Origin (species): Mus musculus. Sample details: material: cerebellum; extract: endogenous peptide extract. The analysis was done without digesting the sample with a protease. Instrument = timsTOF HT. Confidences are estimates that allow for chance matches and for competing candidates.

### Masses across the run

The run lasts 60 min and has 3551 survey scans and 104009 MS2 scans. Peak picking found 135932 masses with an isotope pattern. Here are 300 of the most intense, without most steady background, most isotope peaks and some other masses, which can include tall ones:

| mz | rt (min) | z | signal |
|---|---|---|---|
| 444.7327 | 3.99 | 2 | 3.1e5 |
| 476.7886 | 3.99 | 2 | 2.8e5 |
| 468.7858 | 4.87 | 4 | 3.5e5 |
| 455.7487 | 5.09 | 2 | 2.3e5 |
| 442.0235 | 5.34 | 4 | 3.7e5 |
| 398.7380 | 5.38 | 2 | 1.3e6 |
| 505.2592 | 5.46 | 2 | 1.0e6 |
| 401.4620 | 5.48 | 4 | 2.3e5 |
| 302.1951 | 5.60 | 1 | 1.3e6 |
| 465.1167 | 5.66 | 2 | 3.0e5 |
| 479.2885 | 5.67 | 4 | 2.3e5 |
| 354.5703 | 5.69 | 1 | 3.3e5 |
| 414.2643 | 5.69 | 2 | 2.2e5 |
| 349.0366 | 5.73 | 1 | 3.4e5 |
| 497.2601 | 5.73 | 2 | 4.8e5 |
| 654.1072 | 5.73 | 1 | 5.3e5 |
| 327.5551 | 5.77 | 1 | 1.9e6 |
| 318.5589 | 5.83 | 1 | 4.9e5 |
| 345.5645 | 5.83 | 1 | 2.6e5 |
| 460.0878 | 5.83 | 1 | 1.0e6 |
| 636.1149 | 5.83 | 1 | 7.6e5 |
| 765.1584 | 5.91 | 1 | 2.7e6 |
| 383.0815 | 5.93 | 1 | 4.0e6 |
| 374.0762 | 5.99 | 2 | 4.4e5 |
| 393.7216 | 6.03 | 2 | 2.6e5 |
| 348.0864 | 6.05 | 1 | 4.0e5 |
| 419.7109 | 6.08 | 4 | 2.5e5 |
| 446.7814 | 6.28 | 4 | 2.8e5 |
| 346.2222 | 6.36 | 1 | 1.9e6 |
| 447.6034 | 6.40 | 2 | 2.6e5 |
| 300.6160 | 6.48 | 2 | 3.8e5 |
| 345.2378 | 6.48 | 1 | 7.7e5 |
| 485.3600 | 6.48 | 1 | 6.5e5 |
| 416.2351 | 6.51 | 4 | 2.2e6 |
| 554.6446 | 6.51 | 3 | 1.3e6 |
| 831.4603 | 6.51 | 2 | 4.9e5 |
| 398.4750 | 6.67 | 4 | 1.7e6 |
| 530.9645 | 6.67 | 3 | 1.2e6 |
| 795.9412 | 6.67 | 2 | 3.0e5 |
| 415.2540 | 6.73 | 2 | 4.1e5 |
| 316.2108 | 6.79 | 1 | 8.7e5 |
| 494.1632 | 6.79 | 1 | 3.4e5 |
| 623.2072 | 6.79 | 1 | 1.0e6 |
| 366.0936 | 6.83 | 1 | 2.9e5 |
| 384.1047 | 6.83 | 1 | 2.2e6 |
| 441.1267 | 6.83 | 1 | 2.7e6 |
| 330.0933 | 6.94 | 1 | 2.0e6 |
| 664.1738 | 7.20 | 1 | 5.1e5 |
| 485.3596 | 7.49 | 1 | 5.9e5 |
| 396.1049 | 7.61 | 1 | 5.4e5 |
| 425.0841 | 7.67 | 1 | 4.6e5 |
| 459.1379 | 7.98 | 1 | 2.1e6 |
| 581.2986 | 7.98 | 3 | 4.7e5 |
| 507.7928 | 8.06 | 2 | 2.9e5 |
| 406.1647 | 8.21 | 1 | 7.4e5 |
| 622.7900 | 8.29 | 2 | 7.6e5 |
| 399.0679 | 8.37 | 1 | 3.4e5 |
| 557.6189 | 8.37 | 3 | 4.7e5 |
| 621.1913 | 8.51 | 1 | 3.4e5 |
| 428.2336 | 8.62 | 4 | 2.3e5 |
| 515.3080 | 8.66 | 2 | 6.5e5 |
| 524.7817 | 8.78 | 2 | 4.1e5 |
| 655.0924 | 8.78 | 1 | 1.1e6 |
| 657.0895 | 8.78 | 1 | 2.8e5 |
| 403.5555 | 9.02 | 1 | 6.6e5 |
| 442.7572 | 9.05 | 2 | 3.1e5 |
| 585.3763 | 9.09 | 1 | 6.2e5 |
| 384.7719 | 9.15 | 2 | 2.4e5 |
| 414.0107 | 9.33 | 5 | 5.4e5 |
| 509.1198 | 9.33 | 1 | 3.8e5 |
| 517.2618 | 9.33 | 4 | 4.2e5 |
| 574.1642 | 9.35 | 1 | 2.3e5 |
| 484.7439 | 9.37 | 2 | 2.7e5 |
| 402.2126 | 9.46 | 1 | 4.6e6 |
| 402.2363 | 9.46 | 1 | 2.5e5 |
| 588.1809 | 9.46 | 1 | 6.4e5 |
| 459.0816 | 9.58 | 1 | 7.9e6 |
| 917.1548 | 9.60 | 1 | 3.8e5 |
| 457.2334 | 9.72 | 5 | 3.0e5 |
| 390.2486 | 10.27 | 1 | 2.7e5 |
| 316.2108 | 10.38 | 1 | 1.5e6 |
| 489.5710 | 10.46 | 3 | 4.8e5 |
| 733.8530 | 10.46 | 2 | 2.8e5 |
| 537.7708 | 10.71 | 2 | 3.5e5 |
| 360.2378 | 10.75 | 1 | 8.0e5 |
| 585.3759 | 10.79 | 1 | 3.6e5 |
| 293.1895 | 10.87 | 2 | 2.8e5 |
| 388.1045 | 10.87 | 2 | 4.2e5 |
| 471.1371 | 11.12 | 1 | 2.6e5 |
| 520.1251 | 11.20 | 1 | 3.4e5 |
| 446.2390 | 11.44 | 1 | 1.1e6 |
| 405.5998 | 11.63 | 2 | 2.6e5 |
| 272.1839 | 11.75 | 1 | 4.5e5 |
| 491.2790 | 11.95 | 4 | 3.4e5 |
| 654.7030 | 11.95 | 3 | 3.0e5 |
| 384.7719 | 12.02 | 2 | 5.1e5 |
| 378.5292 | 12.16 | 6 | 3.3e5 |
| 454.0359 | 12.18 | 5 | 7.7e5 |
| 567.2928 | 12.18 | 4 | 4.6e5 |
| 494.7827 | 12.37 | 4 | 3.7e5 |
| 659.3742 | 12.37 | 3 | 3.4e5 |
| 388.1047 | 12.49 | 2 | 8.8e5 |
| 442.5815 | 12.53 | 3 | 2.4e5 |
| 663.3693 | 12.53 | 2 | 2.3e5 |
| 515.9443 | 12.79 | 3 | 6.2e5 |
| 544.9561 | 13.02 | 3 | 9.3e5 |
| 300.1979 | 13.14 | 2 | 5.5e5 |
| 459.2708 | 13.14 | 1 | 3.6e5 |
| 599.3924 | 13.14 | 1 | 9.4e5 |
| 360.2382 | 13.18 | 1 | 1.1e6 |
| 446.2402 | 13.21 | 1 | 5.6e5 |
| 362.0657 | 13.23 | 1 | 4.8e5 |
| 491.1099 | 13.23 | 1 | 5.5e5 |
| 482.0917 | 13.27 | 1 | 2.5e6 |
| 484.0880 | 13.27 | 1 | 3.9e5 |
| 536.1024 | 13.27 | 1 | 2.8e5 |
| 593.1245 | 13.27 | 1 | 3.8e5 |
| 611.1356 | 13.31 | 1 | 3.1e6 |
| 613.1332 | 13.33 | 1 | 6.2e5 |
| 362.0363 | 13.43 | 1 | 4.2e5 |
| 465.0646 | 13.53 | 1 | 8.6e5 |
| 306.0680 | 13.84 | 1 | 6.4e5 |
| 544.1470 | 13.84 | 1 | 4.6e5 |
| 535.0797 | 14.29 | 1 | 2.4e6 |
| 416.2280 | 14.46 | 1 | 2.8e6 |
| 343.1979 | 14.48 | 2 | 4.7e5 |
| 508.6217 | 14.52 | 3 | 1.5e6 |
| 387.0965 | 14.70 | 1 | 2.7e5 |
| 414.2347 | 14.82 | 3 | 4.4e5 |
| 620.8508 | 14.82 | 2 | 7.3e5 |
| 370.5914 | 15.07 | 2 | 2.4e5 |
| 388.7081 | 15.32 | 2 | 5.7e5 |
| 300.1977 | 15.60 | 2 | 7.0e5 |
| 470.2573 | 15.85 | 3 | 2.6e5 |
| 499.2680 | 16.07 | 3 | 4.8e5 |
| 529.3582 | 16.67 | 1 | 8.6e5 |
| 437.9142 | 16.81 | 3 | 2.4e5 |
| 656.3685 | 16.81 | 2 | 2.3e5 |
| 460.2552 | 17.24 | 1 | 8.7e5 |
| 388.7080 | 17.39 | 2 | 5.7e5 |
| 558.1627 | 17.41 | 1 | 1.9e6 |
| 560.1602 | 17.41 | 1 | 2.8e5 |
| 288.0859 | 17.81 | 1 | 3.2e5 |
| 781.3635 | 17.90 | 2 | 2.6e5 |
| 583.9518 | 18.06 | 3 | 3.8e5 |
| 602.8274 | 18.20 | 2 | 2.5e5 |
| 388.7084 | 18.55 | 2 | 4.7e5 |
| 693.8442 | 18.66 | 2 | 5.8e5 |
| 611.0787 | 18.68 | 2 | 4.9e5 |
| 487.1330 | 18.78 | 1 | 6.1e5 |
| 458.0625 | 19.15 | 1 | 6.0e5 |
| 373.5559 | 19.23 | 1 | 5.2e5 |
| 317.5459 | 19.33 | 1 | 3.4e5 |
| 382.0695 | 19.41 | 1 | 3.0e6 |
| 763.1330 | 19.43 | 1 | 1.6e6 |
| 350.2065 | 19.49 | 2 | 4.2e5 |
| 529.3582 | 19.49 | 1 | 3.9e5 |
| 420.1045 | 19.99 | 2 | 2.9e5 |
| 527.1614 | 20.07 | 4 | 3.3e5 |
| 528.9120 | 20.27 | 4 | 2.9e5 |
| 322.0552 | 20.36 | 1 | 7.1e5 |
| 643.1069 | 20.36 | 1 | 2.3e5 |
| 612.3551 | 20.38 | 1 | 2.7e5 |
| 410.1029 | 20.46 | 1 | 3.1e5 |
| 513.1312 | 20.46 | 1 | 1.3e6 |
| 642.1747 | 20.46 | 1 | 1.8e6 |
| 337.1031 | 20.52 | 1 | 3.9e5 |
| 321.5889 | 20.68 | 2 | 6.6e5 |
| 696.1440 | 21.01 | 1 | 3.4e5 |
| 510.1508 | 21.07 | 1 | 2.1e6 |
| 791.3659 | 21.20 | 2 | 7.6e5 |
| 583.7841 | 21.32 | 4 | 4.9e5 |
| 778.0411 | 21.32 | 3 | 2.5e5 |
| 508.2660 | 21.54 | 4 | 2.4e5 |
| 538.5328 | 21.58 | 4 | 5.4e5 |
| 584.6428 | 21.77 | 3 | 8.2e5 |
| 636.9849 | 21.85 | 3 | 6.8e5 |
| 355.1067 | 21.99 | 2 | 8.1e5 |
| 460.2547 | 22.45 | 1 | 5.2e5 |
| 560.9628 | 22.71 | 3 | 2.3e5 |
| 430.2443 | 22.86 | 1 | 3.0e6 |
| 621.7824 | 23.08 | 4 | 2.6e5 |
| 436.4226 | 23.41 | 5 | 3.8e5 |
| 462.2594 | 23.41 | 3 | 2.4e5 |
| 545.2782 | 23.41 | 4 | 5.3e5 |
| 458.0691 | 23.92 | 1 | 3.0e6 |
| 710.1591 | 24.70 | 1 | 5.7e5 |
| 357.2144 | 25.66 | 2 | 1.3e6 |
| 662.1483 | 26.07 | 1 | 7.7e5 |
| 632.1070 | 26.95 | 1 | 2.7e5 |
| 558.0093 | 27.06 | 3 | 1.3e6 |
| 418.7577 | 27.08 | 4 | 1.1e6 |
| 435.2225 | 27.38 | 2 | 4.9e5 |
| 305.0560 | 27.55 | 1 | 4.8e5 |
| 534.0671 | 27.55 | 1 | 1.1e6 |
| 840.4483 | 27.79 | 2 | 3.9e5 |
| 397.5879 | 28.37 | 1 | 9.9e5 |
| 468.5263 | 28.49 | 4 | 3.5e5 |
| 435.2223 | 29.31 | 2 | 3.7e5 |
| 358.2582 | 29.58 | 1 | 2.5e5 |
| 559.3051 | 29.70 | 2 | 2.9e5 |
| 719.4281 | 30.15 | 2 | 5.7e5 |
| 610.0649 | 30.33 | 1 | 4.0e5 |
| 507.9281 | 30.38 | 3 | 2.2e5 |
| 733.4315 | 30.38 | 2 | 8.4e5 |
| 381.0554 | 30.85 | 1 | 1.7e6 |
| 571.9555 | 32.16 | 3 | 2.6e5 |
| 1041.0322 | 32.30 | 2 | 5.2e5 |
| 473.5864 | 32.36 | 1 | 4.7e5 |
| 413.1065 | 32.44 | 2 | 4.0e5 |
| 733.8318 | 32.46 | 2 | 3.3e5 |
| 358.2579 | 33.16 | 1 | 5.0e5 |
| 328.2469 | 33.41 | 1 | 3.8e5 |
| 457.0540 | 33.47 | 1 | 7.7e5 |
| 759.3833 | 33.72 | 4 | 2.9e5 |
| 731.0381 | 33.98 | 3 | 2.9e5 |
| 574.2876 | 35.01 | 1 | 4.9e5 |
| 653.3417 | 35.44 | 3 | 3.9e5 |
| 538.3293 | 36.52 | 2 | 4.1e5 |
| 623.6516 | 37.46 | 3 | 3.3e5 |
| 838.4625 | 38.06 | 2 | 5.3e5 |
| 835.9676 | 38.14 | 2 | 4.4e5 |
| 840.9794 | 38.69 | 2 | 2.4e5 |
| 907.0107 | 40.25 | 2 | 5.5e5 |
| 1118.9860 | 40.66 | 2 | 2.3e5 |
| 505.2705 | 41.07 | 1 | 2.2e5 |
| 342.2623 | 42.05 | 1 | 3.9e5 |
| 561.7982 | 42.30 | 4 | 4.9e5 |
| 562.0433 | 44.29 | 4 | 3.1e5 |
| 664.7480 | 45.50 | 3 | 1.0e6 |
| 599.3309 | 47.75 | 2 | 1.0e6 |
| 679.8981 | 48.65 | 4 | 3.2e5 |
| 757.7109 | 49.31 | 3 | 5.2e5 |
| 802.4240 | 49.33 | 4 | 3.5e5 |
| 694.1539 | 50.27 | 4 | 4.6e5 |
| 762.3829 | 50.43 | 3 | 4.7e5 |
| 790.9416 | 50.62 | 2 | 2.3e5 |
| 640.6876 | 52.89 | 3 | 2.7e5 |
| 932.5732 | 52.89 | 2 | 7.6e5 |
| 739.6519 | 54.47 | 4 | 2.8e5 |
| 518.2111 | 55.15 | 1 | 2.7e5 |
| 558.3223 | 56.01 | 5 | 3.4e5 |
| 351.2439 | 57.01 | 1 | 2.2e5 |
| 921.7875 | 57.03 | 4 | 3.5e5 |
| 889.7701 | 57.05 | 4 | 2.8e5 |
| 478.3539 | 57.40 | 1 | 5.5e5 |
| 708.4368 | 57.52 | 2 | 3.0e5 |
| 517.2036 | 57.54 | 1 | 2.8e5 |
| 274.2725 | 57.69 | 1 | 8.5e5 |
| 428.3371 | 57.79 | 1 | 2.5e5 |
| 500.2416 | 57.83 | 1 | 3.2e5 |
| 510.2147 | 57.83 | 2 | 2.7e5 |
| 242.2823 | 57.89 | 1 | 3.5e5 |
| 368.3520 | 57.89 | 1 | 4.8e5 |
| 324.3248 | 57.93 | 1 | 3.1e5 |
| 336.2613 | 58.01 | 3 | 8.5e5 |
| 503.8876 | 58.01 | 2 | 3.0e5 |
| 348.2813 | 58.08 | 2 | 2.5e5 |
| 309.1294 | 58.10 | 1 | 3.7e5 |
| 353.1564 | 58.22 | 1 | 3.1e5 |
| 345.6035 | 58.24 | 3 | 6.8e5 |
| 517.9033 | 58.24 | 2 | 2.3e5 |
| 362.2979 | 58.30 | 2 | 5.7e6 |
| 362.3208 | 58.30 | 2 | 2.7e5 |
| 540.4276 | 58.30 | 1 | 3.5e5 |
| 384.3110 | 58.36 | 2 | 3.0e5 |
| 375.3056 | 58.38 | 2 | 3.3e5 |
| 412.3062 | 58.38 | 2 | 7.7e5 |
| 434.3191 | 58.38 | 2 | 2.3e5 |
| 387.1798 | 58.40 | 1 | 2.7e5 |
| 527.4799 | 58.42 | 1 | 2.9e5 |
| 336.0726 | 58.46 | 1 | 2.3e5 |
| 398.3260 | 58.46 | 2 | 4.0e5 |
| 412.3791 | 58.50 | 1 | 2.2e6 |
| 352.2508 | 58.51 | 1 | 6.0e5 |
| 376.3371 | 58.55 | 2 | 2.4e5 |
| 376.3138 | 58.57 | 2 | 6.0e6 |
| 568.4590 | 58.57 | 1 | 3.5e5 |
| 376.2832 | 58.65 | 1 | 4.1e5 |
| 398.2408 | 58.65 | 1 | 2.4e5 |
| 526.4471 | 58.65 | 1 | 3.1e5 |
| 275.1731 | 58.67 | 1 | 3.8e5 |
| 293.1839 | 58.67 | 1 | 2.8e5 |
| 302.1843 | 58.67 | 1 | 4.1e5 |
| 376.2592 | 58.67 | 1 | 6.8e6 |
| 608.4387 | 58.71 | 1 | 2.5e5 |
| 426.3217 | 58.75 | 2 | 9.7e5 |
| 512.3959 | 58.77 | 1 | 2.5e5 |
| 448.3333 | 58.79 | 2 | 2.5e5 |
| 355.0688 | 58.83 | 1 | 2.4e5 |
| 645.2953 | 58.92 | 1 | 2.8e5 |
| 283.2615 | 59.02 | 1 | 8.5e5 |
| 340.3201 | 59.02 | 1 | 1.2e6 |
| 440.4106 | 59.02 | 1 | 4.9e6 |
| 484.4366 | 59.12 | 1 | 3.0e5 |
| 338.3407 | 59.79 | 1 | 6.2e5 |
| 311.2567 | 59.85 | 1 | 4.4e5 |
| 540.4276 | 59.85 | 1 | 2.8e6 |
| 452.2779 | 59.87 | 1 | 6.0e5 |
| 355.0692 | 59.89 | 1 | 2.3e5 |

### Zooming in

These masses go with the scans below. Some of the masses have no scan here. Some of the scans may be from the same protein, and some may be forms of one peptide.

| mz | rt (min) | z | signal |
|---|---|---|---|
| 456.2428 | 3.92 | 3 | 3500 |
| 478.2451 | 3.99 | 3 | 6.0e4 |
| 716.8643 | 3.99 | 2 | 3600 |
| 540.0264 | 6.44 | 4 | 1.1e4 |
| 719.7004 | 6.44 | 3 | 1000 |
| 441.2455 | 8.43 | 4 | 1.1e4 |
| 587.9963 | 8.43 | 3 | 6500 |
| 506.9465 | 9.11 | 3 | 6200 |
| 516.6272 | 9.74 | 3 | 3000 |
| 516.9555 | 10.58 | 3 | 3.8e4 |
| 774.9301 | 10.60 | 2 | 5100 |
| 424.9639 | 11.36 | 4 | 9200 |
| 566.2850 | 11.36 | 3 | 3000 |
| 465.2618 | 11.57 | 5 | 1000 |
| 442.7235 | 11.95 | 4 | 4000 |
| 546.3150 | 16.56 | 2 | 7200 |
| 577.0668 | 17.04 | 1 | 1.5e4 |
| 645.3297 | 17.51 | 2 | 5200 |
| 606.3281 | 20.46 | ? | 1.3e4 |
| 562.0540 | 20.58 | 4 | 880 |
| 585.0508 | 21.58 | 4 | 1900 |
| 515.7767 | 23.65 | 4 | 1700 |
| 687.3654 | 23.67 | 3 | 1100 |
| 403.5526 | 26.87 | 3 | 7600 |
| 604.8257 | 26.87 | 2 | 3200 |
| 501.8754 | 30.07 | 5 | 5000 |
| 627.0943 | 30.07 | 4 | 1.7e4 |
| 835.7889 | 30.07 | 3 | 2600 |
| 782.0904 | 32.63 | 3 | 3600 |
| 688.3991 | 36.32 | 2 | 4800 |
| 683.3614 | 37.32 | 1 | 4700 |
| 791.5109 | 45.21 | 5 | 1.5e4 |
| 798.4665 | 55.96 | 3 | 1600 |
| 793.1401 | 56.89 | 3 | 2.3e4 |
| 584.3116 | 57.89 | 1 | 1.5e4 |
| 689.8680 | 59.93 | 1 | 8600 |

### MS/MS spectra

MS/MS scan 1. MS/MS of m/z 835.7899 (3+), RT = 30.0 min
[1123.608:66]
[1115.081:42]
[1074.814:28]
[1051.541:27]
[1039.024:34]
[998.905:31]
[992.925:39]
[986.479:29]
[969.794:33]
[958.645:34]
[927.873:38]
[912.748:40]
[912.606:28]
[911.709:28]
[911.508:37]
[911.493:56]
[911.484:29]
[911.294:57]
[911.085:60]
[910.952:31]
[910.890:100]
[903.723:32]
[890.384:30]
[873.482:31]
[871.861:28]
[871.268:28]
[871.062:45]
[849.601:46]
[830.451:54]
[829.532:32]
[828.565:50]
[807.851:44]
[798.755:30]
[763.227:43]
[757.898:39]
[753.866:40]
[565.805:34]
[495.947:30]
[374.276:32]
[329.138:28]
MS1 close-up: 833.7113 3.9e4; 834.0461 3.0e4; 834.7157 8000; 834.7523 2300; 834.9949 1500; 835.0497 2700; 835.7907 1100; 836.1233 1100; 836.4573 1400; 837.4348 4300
Possible sequences:
1. FLGDEETVRKAMEAVAAQGKVKK: 0.60
Peak annotations:
753.866 b13++
829.532 y8
374.276 y3

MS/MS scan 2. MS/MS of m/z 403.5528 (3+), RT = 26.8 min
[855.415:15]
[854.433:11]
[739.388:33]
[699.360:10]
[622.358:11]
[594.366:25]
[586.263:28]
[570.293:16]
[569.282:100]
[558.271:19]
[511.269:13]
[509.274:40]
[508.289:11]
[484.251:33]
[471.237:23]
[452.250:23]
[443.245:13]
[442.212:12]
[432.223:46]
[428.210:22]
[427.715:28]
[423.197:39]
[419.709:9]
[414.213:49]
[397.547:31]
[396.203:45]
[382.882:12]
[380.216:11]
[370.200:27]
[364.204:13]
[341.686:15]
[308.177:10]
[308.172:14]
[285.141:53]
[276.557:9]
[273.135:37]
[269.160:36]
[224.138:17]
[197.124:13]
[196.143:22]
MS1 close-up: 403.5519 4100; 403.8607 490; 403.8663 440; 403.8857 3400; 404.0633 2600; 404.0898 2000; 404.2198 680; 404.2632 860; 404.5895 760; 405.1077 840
Possible sequences:
1. QILDGIHYLH: 0.85
2. QLVEGLHYLH: 0.15
Peak annotations, assuming the first:
569.282 y4
285.141 y4++
414.213 y3-H2O
432.223 y3
509.274 b5-H2O
423.197 internal DGIH
269.160 y2
484.251 y8++
739.388 y6
397.547 p-H2O+++
427.715 y7++
370.200 y6++
471.237 internal GIHY
452.250 b4-H2O
224.138 b2-H2O
341.686 y5++
308.172 internal GIH
622.358 b6-H2O

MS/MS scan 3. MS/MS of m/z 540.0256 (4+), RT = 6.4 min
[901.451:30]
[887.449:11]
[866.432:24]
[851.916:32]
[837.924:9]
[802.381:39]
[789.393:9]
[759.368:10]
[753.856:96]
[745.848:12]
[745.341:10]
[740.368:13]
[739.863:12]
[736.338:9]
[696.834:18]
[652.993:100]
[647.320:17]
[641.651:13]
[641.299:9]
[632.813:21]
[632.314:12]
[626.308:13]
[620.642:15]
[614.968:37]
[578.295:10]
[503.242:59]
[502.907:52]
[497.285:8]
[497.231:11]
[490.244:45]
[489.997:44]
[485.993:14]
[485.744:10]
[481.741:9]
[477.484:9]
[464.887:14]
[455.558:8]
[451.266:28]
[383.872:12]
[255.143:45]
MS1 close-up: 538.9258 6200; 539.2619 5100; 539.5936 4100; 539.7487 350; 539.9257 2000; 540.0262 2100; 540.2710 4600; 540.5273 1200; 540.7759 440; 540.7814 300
Possible sequences:
1. SLPQKSQHGRTQDENPVVH: 0.90
Peak annotations:
652.993 y17+++
490.244 y17++++ M+1
255.143 y2
489.997 y17++++
802.381 y14++
451.266 y4
866.432 y15++
620.642 y16+++
626.308 y11++

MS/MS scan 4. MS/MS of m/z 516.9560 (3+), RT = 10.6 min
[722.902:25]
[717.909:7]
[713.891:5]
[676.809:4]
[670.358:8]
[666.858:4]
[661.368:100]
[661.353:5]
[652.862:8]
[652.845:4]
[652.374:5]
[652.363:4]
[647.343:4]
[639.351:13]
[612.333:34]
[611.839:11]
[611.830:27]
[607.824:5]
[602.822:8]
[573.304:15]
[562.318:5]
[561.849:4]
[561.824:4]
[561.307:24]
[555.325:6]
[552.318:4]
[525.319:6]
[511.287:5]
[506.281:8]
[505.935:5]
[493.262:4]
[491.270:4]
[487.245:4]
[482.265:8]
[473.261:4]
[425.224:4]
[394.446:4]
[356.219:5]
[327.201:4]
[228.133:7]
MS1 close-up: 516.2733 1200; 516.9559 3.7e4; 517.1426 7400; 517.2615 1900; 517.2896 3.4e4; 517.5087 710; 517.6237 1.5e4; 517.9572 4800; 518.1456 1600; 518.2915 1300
Possible sequences:
1. NIVTPRTPPPSQGKG: 0.90
Peak annotations:
661.368 y13++
612.333 y12++ M+1
611.830 y12++
561.307 y11++
573.304 y6
602.822 y12-H2O++
670.358 y7
228.133 b2
717.909 y14++
511.287 p-NH3+++
327.201 b3
652.363 y13-H2O++
652.845 y13-NH3++

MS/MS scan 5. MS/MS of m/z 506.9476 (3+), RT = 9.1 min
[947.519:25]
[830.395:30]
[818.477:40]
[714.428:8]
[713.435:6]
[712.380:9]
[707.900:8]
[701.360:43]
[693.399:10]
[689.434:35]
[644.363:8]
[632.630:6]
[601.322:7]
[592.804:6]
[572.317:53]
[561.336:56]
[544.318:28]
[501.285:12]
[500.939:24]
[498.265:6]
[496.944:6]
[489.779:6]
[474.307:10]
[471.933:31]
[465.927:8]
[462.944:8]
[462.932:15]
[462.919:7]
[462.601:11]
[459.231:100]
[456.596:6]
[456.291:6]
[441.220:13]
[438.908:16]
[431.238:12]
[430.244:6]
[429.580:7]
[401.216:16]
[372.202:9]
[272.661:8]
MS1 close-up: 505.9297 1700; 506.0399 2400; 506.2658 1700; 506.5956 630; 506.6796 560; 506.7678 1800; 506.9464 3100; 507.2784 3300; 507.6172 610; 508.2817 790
Possible sequences:
1. RTNSLEEKSRLVS: 0.99
Peak annotations:
459.231 b4
561.336 y5
572.317 b5
701.360 b6
818.477 y7
689.434 y6
830.395 b7
544.318 y5-NH3
947.519 y8
500.939 p-H2O+++
441.220 b4-H2O
431.238 a4
474.307 y4
372.202 b3
272.661 y5-NH3++
601.322 b10++
456.291 y4-H2O
592.804 b10-NH3++

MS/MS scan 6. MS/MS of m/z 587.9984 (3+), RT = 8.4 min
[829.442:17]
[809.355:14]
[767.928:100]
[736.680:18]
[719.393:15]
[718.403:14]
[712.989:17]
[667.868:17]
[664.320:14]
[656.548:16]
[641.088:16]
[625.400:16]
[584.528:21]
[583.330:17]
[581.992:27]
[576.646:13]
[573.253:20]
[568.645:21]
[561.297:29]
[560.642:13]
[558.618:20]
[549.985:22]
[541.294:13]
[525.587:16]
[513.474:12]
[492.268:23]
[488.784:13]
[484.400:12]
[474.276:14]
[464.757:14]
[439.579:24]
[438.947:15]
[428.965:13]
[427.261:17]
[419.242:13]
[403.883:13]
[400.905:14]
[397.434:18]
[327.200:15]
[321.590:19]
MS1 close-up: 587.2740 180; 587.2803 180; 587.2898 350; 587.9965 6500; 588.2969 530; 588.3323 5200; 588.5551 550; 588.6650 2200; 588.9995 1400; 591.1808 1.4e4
Against scan 4, this peptide measures about 213.13 Da heavier. Recurring here: scan 4's b3. Shifted by that mass, divided by the ion's charge: that scan's y11++ to 667.868 (y13++ here), y12++ to 718.403 (y14++ here), y13++ to 767.928 (y15++ here).
Possible sequences:
1. NIVTPRTPPPSQGKGGR: 0.90
Peak annotations:
767.928 y15++
581.992 p-H2O+++
549.985 y16+++
667.868 y13++
327.200 b3
474.276 y5
718.403 y14++
488.784 b9++
541.294 y11++

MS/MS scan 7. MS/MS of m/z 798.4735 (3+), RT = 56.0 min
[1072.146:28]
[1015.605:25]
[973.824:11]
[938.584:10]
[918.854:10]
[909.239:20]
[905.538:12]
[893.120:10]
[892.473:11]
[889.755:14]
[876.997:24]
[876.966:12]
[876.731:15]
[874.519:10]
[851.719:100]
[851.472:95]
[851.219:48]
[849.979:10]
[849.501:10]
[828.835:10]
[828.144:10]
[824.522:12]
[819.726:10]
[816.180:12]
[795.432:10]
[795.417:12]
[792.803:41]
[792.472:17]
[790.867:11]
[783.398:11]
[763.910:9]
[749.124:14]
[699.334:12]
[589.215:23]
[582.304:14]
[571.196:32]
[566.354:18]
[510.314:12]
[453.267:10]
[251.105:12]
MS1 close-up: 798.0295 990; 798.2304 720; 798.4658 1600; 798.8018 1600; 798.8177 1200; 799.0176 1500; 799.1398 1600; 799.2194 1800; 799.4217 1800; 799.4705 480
Possible sequences:
1. ALHM(ox)IPLILLTTSPKLITGLTM: 0.60
Peak annotations:
792.803 p-H2O+++ M+1
1072.146 b20++
1015.605 b19++
566.354 b10++
792.472 p-H2O+++
582.304 b5
251.105 y2
453.267 b8++
849.501 y16-NH3++

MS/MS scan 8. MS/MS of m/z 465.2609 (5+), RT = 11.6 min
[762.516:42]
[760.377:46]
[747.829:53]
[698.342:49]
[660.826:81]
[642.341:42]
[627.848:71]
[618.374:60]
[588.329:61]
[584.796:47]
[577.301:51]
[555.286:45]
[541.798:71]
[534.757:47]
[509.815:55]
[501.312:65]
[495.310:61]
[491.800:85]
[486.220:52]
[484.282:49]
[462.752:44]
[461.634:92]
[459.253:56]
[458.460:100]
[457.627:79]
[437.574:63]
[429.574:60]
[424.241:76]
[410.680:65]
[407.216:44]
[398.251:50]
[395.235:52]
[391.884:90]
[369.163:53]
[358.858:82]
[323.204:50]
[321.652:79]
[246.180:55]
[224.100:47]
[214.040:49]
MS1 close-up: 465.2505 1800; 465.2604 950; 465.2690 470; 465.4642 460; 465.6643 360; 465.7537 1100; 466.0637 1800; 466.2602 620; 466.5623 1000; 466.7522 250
Possible sequences: not identified

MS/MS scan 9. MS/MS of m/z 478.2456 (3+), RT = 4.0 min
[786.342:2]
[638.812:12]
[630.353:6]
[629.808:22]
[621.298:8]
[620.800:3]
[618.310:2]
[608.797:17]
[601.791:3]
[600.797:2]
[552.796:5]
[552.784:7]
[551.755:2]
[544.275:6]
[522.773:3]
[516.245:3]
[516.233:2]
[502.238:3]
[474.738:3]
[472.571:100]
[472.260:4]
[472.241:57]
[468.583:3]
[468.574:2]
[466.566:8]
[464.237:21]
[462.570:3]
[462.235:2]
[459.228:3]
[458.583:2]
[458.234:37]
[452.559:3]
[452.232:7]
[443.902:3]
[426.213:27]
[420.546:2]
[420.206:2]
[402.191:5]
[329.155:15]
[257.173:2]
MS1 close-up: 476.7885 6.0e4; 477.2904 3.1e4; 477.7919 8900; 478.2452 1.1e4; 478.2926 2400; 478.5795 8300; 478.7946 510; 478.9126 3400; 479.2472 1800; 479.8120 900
Possible sequences:
1. GRDSRSGSPMARR: 0.90
Peak annotations:
472.571 p-NH3+++
472.241 p-H2O+++
629.808 b12++
329.155 b3
621.298 b12-NH3++
552.784 y10++
544.275 y10-NH3++
630.353 y5
402.191 b8++
601.791 y11-NH3++
620.800 b12-H2O++
516.233 b10++
551.755 b11++
786.342 b8-NH3

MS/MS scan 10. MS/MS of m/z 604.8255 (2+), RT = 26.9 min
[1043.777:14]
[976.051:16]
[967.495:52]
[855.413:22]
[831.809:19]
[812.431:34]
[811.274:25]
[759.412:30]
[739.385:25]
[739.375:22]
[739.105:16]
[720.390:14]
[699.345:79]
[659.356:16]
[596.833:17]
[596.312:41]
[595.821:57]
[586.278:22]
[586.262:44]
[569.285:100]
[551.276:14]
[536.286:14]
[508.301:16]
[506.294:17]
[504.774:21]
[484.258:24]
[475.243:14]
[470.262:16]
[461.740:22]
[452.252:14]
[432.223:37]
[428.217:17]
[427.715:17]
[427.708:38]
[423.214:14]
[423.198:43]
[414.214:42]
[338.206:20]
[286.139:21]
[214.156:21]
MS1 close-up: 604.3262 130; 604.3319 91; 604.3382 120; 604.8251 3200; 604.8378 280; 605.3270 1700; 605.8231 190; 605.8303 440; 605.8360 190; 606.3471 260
The same neutral mass as scan 2, at another charge and at about the same time. The peaks in common include scan 2's y3, y4, y6, y7++ and y8++.
Possible sequences:
1. QILDGIHYLH: 0.98
Peak annotations:
569.285 y4
595.821 p-H2O++
967.495 y8
423.198 internal DGIH
414.214 y3-H2O
596.312 p-NH3++
427.708 y7++
432.223 y3
759.412 b7-H2O
739.385 y6
484.258 y8++
461.740 b8-H2O++
214.156 a2
286.139 internal LDG
338.206 b3-NH3
470.262 b4
452.252 b4-H2O
475.243 y8-H2O++

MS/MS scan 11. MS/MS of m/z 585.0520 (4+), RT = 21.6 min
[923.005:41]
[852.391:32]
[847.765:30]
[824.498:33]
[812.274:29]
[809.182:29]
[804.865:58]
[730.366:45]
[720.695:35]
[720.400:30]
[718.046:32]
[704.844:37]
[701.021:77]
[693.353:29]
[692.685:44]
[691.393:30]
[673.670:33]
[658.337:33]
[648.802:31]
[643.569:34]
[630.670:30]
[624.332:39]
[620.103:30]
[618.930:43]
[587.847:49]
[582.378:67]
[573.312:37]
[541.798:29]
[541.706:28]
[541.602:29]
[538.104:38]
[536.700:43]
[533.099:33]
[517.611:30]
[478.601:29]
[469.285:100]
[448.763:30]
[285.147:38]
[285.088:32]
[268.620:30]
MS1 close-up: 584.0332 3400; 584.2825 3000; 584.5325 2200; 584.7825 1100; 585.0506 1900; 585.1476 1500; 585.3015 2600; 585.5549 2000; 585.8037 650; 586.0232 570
Possible sequences:
1. QRIALLEEENSRPHTNETSL: 0.60
Peak annotations:
469.285 b4
582.378 b5
824.498 b7
541.798 b9++

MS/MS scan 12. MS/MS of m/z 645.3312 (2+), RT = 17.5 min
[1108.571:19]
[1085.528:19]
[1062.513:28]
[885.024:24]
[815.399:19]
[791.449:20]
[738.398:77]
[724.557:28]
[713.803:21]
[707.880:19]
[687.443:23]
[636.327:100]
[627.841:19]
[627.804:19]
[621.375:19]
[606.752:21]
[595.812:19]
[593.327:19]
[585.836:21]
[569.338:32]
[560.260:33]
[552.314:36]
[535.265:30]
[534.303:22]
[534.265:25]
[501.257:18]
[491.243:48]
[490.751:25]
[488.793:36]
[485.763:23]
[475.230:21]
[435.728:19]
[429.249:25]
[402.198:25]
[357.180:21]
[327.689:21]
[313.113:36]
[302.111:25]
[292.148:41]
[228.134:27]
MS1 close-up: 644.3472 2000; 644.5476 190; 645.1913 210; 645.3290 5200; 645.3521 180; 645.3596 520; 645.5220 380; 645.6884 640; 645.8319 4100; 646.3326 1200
Possible sequences:
1. QVNKVWDQSSV: 0.98
Peak annotations:
636.327 p-H2O++
738.398 b6-NH3
491.243 b8-NH3++
292.148 y3
552.314 b5-NH3
569.338 b5
1062.513 y9
228.134 b2
534.265 b9-H2O++
490.751 b8-H2O++
402.198 y4-H2O
302.111 internal WD
435.728 b7++
1085.528 b9

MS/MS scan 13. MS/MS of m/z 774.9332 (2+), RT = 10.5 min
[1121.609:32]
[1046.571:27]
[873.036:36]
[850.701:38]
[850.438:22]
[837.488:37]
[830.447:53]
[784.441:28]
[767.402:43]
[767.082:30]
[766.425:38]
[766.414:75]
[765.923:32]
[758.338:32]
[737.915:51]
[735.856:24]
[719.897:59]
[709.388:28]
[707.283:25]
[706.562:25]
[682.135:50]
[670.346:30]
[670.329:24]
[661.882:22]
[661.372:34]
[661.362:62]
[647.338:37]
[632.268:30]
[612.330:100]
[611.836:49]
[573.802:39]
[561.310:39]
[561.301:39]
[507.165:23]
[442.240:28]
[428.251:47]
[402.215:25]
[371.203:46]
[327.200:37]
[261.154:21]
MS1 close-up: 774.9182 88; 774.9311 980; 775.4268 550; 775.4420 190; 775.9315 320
The same neutral mass as scan 4, at another charge and at about the same time. Shared peaks include scan 4's b3, y7, y11++, y12++ and y13++.
Possible sequences:
1. NIVTPRTPPPSQGKG: 0.90
Peak annotations:
766.414 p-NH3++
661.362 y13++
611.836 y12++
428.251 b4
371.203 y4-H2O
767.402 y8
561.310 y11++
766.425 p-H2O++ M+1
327.200 b3
765.923 p-H2O++
1121.609 y11
670.346 y7
709.388 y14-NH3++
850.438 y9-H2O
261.154 y3

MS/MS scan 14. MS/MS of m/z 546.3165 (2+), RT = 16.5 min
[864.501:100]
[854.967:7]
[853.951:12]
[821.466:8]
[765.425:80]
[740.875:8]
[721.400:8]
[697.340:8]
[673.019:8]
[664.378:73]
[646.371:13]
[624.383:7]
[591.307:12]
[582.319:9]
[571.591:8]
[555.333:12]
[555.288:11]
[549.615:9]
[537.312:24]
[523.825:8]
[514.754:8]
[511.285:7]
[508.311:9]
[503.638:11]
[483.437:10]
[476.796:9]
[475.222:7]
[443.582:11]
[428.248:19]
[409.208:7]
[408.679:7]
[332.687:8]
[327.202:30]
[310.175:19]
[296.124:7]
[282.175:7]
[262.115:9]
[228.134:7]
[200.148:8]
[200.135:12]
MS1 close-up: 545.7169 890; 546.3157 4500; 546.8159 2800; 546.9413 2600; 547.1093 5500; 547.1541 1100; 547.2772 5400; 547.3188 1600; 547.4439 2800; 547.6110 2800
Against scan 4, the neutral mass is about 457.23 Da lighter. Shared peaks include that scan's b2 and b3. Moved by the same mass, divided by the ion's charge: that scan's y11++ to 332.687 (y6++ here).
Possible sequences:
1. NIVTPRTPPP: 0.90
Peak annotations:
864.501 y8
765.425 y7
664.378 y6
327.202 b3
537.312 p-H2O++
310.175 y3
428.248 b4
646.371 y6-H2O
332.687 y6++
228.134 b2

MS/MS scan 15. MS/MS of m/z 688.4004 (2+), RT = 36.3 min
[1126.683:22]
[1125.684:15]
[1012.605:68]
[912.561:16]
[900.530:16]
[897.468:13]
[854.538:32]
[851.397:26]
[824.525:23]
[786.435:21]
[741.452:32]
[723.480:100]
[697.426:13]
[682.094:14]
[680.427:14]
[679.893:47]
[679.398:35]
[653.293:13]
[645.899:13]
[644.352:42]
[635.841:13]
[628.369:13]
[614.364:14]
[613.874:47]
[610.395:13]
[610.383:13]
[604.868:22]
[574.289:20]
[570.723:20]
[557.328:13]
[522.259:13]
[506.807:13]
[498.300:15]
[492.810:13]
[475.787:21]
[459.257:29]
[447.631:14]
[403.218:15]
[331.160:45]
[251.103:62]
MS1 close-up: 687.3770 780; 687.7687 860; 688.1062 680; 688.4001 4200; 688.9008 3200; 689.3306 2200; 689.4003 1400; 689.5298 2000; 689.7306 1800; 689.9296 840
Possible sequences:
1. LTTSPKLITGLTM: 0.95
Peak annotations:
1012.605 b10
251.103 y2
613.874 b12++
679.893 p-NH3++
679.398 p-H2O++
741.452 b7
854.538 b8
604.868 b12-H2O++
1125.684 b11
498.300 b10-NH3++
403.218 b4
506.807 b10++
522.259 y5
610.395 internal PKLITG
628.369 b6

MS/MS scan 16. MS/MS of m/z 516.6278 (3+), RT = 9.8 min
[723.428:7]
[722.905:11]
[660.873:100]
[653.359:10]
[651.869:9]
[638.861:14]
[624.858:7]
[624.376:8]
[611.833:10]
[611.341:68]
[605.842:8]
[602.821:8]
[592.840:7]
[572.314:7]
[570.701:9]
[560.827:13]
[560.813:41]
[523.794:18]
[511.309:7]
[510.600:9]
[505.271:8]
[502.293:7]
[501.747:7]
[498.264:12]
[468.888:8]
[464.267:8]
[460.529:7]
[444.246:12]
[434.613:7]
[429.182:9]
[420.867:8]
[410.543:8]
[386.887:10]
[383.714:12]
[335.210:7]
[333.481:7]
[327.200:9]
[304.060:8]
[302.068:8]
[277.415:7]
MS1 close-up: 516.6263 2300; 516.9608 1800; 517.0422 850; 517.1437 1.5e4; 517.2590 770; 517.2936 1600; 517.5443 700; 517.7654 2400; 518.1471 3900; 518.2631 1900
Against scan 4, this peptide measures about 0.98 Da lighter. Recurring here: scan 4's b3. Moved by the same mass, divided by the ion's charge: that scan's y6 to 572.314, y11++ to 560.813, y12++ to 611.341, y13++ to 660.873.
Possible sequences:
1. NIVTPRTPPPSQGKG-(amid): 0.90
Peak annotations:
660.873 y13++
611.341 y12++
560.813 y11++
498.264 internal PSQGK
383.714 y8++
327.200 b3
651.869 y13-H2O++
602.821 y12-NH3++
572.314 y6

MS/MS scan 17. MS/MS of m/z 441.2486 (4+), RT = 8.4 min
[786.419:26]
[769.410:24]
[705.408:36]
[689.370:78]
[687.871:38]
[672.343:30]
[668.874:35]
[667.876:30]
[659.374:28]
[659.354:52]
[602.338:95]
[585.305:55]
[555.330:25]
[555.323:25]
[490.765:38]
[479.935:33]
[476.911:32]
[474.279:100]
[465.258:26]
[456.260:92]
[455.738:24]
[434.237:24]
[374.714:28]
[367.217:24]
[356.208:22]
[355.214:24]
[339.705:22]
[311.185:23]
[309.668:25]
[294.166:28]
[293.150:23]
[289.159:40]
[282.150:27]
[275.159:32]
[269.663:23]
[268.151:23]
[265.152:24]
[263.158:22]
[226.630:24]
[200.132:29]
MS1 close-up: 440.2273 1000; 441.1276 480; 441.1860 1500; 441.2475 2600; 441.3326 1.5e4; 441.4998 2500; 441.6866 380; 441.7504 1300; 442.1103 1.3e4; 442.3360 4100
Relative to scan 16, this peptide measures about 214.10 Da heavier. Moved by the same mass, divided by the ion's charge: scan 16's y6 to 786.419 (y8 here), y8++ to 490.765 (y10++ here), y11++ to 667.876 (y13++ here).
Possible sequences:
1. NIVTPRTPPPSQGKGGR: 0.90
Peak annotations:
474.279 y5
602.338 y6
456.260 internal TPRT
689.370 y7
585.305 y6-NH3
659.354 y13-NH3++
289.159 y3
490.765 y10++
667.876 y13++
672.343 y7-NH3
786.419 y8
769.410 y8-NH3

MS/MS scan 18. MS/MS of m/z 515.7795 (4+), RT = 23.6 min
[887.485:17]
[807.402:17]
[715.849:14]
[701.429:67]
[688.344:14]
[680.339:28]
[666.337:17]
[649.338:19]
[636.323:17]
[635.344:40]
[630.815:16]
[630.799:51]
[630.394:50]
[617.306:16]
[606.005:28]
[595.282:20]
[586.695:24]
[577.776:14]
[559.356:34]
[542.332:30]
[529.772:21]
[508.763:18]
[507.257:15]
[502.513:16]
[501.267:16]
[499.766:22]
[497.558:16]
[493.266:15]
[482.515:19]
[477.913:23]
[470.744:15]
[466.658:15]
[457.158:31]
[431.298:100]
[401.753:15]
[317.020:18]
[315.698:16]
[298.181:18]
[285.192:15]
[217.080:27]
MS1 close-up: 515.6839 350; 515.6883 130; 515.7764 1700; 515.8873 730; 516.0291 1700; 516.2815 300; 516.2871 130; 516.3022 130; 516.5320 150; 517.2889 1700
Possible sequences:
1. DEETVRKAMEAVAAQGKVK: 0.90
Peak annotations:
431.298 y4
701.429 y7
630.799 b11++
630.394 y6
559.356 y5
457.158 b4-H2O
542.332 y5-NH3
606.005 y17+++
680.339 b12++
217.080 a2
595.282 b10++
315.698 y6++
285.192 internal GKV
715.849 b13++

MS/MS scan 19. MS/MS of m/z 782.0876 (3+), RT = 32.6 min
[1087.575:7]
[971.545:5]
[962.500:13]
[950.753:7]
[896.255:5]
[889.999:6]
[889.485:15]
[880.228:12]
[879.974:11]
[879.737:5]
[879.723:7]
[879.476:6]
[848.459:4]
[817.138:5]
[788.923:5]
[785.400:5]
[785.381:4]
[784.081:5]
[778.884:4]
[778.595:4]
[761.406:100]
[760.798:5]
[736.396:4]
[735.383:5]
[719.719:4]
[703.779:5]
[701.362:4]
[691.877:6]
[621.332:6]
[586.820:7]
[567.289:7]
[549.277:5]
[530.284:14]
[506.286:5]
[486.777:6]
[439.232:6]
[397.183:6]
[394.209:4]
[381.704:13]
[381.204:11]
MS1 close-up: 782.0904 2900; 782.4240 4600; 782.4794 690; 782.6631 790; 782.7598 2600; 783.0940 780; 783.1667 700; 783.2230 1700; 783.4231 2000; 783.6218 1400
Possible sequences:
1. GLGPGGQPALNPLSNPIPGTPHPR: 0.90
Peak annotations:
761.406 y7
889.485 y17++
962.500 b11
381.204 y7++
567.289 b7
586.820 y11++
1087.575 y22++
691.877 y13++
439.232 b6
549.277 b7-H2O
735.383 b9
506.286 y4
971.545 y9
848.459 b10

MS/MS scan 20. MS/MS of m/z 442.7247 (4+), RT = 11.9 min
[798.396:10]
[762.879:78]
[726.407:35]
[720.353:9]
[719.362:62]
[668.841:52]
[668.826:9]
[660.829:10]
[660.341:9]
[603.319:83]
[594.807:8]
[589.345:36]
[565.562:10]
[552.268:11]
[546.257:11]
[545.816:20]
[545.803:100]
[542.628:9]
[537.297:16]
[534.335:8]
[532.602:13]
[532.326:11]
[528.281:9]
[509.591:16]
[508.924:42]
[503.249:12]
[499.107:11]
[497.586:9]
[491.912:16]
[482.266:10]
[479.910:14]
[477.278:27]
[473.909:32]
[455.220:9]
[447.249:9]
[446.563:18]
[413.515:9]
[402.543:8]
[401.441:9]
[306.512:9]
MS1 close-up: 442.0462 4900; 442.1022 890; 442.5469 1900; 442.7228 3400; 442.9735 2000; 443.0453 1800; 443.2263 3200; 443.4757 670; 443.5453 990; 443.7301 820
Possible sequences:
1. ATASTMDHARHGFLPR: 0.99
Peak annotations:
545.803 y9++
603.319 y10++
762.879 y13++
719.362 y12++
668.841 y11++
508.924 y13+++
589.345 y5
726.407 y6
477.278 y8++
537.297 y9-NH3++
479.910 y12+++
532.602 y14+++
532.326 y4
798.396 y14++
594.807 y10-NH3++
402.543 y10+++

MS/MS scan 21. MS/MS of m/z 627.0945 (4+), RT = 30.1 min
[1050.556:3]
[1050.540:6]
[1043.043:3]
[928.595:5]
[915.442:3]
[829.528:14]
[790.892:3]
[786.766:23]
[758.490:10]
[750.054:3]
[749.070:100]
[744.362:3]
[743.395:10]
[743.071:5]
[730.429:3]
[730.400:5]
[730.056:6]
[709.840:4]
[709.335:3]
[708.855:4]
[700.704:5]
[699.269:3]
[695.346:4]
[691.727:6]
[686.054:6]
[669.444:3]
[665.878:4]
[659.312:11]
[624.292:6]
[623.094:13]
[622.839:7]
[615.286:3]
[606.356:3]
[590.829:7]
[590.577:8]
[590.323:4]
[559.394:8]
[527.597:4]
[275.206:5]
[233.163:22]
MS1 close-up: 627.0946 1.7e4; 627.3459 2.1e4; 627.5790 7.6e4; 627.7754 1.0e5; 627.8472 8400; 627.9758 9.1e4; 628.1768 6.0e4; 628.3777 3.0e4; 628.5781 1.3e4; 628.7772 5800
Possible sequences:
1. FLGDEETVRKAMEAVAAQGKVKK: 0.90
Peak annotations:
749.070 y21+++
786.766 y22+++
233.163 a2
829.528 y8
623.094 p-NH3++++ M+1
758.490 y7
590.577 y22++++ M+1
559.394 y5
590.829 y22++++ M+2
622.839 p-NH3++++
691.727 y19+++
928.595 y9
275.206 y2
665.878 y13++
590.323 y22++++

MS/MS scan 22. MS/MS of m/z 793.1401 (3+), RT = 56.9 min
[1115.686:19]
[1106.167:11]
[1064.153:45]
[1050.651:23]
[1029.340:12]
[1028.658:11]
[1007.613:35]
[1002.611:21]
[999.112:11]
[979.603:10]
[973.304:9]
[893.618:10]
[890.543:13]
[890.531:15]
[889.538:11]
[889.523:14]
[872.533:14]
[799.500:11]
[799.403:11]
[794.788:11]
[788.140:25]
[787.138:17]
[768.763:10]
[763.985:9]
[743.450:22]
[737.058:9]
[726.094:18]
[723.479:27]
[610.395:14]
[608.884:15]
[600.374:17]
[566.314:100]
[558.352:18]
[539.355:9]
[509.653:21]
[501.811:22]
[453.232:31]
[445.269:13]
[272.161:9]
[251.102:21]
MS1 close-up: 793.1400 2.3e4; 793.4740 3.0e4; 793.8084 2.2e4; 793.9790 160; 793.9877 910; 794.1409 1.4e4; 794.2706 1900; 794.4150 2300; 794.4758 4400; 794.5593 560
Possible sequences:
1. ALHMIPLILLTTSPKLITGLTM: 0.90
Peak annotations:
566.314 b5
1064.153 b20++
1007.613 b19++
453.232 b4
501.811 b9++
251.102 y2
1002.611 b9
1115.686 b10
558.352 b10++
787.138 p-H2O+++
608.884 b11++
610.395 internal PKLITG
445.269 b8++
889.538 b8
1106.167 b21-NH3++
999.112 b19-NH3++
272.161 internal ITG

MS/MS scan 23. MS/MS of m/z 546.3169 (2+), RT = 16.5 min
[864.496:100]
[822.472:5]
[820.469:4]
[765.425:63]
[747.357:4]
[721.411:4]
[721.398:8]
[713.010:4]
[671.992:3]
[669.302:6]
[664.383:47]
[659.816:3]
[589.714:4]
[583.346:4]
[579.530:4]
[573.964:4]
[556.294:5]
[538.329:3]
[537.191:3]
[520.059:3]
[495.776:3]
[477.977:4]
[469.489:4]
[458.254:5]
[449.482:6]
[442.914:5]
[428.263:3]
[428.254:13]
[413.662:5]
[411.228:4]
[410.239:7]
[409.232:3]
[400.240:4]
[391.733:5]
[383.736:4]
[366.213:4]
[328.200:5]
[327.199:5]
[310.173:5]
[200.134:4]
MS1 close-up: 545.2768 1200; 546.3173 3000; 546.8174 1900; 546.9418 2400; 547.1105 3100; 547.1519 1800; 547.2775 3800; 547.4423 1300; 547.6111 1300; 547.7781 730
Same precursor as scan 14 and at about the same time. Shared peaks include scan 14's b3, b4, y3, y6, y7 and y8.
Possible sequences:
1. NIVTPRTPPP: 0.99
Peak annotations:
864.496 y8
765.425 y7
664.383 y6
428.254 b4
410.239 b4-H2O
327.199 b3
310.173 y3
391.733 b7++
411.228 y4

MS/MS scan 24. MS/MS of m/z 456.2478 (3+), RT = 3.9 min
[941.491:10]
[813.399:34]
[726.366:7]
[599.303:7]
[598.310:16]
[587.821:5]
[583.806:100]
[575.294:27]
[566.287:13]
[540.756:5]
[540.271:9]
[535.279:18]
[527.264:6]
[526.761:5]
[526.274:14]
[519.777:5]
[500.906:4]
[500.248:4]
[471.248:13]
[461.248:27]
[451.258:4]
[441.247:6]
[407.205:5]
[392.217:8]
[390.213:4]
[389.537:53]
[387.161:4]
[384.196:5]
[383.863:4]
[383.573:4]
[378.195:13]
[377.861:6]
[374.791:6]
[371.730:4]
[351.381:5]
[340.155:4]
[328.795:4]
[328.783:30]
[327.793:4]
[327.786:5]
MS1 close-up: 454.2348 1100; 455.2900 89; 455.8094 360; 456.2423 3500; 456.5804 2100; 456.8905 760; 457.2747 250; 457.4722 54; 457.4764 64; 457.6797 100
Compared with scan 3, this peptide measures about 790.35 Da lighter. Moved by the same mass, divided by the ion's charge: that scan's y14++ to 407.205 (y7++ here), y15++ to 471.248 (y8++ here), y17+++ to 389.537 (y10+++ here).
Possible sequences:
1. SLPQKSQHGRTQ: 0.99
Peak annotations:
583.806 y10++
389.537 y10+++
813.399 y7
575.294 y10-NH3++
461.248 y4
535.279 y9++
598.310 y5
526.274 y9-H2O++
471.248 y8++
941.491 y8
726.366 y6
527.264 y9-NH3++ M+1
441.247 internal PQKS
526.761 y9-NH3++
407.205 y7++

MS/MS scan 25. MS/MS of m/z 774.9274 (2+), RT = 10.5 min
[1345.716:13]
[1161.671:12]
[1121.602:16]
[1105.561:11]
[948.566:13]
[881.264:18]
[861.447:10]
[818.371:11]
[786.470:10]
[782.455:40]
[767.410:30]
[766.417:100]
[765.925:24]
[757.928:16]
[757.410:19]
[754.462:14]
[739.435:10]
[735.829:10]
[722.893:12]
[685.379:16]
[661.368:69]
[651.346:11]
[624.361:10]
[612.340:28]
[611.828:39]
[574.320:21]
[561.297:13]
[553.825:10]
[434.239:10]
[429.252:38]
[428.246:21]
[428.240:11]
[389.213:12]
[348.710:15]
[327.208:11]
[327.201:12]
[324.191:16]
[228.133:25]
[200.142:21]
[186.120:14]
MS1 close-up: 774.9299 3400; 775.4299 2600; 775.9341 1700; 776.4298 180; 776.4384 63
Same neutral mass as scan 4, in a different charge state and at about the same time. Shared peaks include scan 4's b2, b3, y11++, y12++ and y13++.
Possible sequences:
1. NIVTPRTPPPSQGKG: 0.90
Peak annotations:
766.417 p-NH3++
661.368 y13++
782.455 b7
611.828 y12++
767.410 y8
228.133 b2
765.925 p-H2O++
200.142 a2
428.246 b4
1121.602 y11
561.297 y11++
1345.716 b13
327.201 b3
389.213 y4

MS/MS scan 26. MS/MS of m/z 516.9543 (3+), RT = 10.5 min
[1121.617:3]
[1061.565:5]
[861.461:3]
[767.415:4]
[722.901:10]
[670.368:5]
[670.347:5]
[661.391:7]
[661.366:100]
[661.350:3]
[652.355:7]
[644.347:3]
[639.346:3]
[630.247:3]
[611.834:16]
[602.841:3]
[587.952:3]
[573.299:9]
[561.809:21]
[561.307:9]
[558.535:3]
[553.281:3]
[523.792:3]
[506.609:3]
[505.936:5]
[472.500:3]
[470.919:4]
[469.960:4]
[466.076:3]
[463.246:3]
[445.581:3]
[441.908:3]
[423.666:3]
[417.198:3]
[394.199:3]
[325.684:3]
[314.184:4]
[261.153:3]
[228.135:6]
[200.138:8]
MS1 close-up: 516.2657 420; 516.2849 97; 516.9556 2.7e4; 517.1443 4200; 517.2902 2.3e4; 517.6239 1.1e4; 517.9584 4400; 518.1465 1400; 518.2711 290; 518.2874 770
Same neutral mass as scan 25, at another charge and at about the same time. Recurring here: scan 25's b2, y8, y11, y11++, y12++ and y13++.
Possible sequences:
1. NIVTPRTPPPSQGKG: 0.99
Peak annotations:
661.366 y13++
611.834 y12++
573.299 y6
561.307 y11++
200.138 a2
652.355 y13-H2O++
228.135 b2
670.347 y7
314.184 internal QGK
767.415 y8
1121.617 y11
261.153 y3

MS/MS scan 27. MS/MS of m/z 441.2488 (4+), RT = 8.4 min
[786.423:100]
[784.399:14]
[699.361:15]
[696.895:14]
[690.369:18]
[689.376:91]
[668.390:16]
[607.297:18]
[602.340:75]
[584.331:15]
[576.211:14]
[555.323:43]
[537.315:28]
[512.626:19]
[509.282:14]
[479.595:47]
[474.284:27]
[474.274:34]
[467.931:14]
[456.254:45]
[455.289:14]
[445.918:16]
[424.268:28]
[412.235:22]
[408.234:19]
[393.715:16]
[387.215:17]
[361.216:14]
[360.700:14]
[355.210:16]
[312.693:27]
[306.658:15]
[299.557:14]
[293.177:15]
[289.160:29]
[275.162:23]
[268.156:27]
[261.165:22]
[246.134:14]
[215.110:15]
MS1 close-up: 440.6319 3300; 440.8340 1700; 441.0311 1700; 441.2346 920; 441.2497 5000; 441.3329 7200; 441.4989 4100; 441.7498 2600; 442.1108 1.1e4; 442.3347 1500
The same precursor as scan 17 and at about the same time. Recurring here: that scan's y3, y5, y6, y7 and y8.
Possible sequences:
1. NIVTPRTPPPSQGKGGR: 0.90
Peak annotations:
786.423 y8
689.376 y7
602.340 y6
456.254 internal TPRT
474.274 y5
289.160 y3
537.315 b10++
355.210 internal TPR
393.715 y8++
215.110 y2-NH3

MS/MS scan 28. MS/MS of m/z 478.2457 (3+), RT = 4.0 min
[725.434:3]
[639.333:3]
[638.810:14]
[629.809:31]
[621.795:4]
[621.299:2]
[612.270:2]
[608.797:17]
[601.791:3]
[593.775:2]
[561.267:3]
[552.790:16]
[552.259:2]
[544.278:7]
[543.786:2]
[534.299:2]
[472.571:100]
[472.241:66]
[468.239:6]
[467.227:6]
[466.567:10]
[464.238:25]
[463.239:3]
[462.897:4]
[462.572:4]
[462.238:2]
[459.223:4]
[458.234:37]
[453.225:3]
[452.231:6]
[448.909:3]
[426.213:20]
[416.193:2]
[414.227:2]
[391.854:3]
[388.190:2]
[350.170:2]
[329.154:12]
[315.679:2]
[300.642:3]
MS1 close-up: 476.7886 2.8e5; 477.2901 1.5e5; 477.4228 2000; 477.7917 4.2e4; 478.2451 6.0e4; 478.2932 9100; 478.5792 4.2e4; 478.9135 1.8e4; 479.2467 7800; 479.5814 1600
The same precursor as scan 9 and at about the same time. Recurring here: that scan's b3, b12++ and y10++.
Possible sequences:
1. GRDSRSGSPMARR: 0.90
Peak annotations:
472.571 p-NH3+++
472.241 p-H2O+++
629.809 b12++
552.790 y10++
329.154 b3
544.278 y10-NH3++
601.791 y11-NH3++
315.679 y5++
621.299 b12-NH3++
543.786 y10-H2O++
416.193 b4

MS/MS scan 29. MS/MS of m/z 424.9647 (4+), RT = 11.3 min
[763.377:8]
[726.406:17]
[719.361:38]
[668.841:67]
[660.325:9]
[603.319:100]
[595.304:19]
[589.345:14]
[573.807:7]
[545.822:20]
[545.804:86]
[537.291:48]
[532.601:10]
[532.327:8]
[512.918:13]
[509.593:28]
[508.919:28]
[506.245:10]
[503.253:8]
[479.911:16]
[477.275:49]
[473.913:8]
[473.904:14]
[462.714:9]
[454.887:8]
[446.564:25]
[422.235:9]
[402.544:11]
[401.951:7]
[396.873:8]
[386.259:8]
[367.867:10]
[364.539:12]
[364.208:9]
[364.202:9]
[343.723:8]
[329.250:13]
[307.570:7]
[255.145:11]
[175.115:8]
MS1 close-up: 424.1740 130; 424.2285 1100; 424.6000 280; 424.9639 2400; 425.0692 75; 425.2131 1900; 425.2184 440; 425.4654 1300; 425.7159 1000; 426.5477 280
Relative to scan 20, this peptide measures about 71.04 Da lighter. Shared peaks include that scan's y9++, y10++, y10+++, y11++, y12++, y12+++, y13+++ and y14+++.
Possible sequences:
1. TASTMDHARHGFLPR: 0.99
Peak annotations:
603.319 y10++
545.804 y9++
668.841 y11++
477.275 y8++
537.291 y9-NH3++
719.361 y12++
508.919 y13+++
726.406 y6
479.911 y12+++
589.345 y5
402.544 y10+++
255.145 y2-NH3
532.601 y14+++
660.325 y11-NH3++
364.208 y9+++
532.327 y4

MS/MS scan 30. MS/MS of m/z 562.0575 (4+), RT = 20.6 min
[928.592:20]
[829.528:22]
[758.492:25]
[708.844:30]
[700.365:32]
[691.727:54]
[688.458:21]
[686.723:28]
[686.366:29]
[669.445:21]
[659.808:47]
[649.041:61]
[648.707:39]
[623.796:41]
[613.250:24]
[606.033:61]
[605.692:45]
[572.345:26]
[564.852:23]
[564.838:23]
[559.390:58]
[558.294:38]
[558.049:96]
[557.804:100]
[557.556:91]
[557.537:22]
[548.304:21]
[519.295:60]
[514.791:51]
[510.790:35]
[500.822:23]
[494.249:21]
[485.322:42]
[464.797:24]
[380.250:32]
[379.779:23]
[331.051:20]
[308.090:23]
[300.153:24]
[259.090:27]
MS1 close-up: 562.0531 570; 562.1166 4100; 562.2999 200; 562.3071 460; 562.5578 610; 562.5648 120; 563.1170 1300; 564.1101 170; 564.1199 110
Compared with scan 21, the neutral mass is about 260.15 Da lighter. Shared peaks include that scan's y5, y7, y8, y9 and y19+++.
Possible sequences:
1. GDEETVRKAMEAVAAQGKVKK: 0.99
Peak annotations:
557.804 p-NH3++++
557.556 p-H2O++++
649.041 y18+++ M+1
559.390 y5
691.727 y19+++
605.692 y17+++
485.322 internal TVRK
623.796 b11++
648.707 y18+++
700.365 b20+++
708.844 b13++
259.090 internal EE
758.492 y7
613.250 b6-H2O
300.153 internal EAV
464.797 y9++
564.838 y11++
829.528 y8
928.592 y9

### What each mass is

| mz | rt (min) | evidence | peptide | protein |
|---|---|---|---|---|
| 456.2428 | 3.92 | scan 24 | SLPQKSQHGRTQ | Mbp |
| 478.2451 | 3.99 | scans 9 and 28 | GRDSRSGSPMARR | Mbp |
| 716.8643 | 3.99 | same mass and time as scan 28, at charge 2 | GRDSRSGSPMARR | Mbp |
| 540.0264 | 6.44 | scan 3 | SLPQKSQHGRTQDENPVVH | Mbp |
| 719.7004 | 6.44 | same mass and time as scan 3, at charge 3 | SLPQKSQHGRTQDENPVVH | Mbp |
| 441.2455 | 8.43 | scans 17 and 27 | NIVTPRTPPPSQGKGGR | Mbp |
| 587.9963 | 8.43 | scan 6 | NIVTPRTPPPSQGKGGR | Mbp |
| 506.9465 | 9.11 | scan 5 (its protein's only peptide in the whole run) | RTNSLEEKSRLVS | Gad1 (rests on one peptide) |
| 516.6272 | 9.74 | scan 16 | NIVTPRTPPPSQGKG-(amid) | Mbp |
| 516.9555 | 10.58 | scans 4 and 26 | NIVTPRTPPPSQGKG | Mbp |
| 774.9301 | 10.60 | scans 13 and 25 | NIVTPRTPPPSQGKG | Mbp |
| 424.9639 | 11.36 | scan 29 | TASTMDHARHGFLPR | Mbp |
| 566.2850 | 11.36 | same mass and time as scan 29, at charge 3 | TASTMDHARHGFLPR | Mbp |
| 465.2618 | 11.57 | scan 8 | unknown | - |
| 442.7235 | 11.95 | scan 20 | ATASTMDHARHGFLPR | Mbp |
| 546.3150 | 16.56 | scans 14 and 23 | NIVTPRTPPP | Mbp |
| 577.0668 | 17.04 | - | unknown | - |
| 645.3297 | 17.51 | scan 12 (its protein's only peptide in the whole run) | QVNKVWDQSSV | Cit (rests on one peptide) |
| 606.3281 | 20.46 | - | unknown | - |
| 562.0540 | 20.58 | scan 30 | GDEETVRKAMEAVAAQGKVKK | Pgam1 |
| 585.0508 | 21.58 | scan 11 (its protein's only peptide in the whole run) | QRIALLEEENSRPHTNETSL (uncertain) | Mcc, if the peptide is right (rests on one peptide) |
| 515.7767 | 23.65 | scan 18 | DEETVRKAMEAVAAQGKVK | Pgam1 |
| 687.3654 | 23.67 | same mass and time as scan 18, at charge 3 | DEETVRKAMEAVAAQGKVK | Pgam1 |
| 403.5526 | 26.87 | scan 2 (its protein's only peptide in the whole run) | QILDGIHYLH | Cdk8 (or a close relative) (rests on one peptide) |
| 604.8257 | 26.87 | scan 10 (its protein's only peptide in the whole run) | QILDGIHYLH | Cdk8 (or a close relative) (rests on one peptide) |
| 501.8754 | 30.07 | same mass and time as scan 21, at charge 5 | FLGDEETVRKAMEAVAAQGKVKK | Pgam1 |
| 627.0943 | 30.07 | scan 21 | FLGDEETVRKAMEAVAAQGKVKK | Pgam1 |
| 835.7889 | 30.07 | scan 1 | FLGDEETVRKAMEAVAAQGKVKK (uncertain) | Pgam1, if the peptide is right |
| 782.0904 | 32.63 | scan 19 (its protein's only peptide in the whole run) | GLGPGGQPALNPLSNPIPGTPHPR | Barhl2 (rests on one peptide) |
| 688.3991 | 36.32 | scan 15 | LTTSPKLITGLTM | Mtnd4 |
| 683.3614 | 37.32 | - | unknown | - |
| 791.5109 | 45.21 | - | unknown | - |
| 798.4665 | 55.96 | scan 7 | ALHM(ox)IPLILLTTSPKLITGLTM (uncertain) | Mtnd4, if the peptide is right |
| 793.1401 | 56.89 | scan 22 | ALHMIPLILLTTSPKLITGLTM | Mtnd4 |
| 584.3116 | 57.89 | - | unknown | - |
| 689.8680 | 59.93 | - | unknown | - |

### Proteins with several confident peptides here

- Scans 3, 4, 6, 9, 13, 14, 16, 17, 20, 23, 24, 25, 26, 27, 28 and 29: 8 peptides of Myelin basic protein (Mbp, P04370). These scans cover residues 148-163, 201-219 and 223-250 of its 250 residues.
- Scans 15 and 22: 2 peptides of NADH-ubiquinone oxidoreductase chain 4 (Mtnd4, P03911). These scans cover residues 438-459 of its 459 residues. Scan 7 may belong here too.
- Scans 18, 21 and 30: 3 peptides of Phosphoglycerate mutase 1 (Pgam1, Q9DBJ1). These scans cover residues 232-254 of its 254 residues. Scan 1 may belong here too.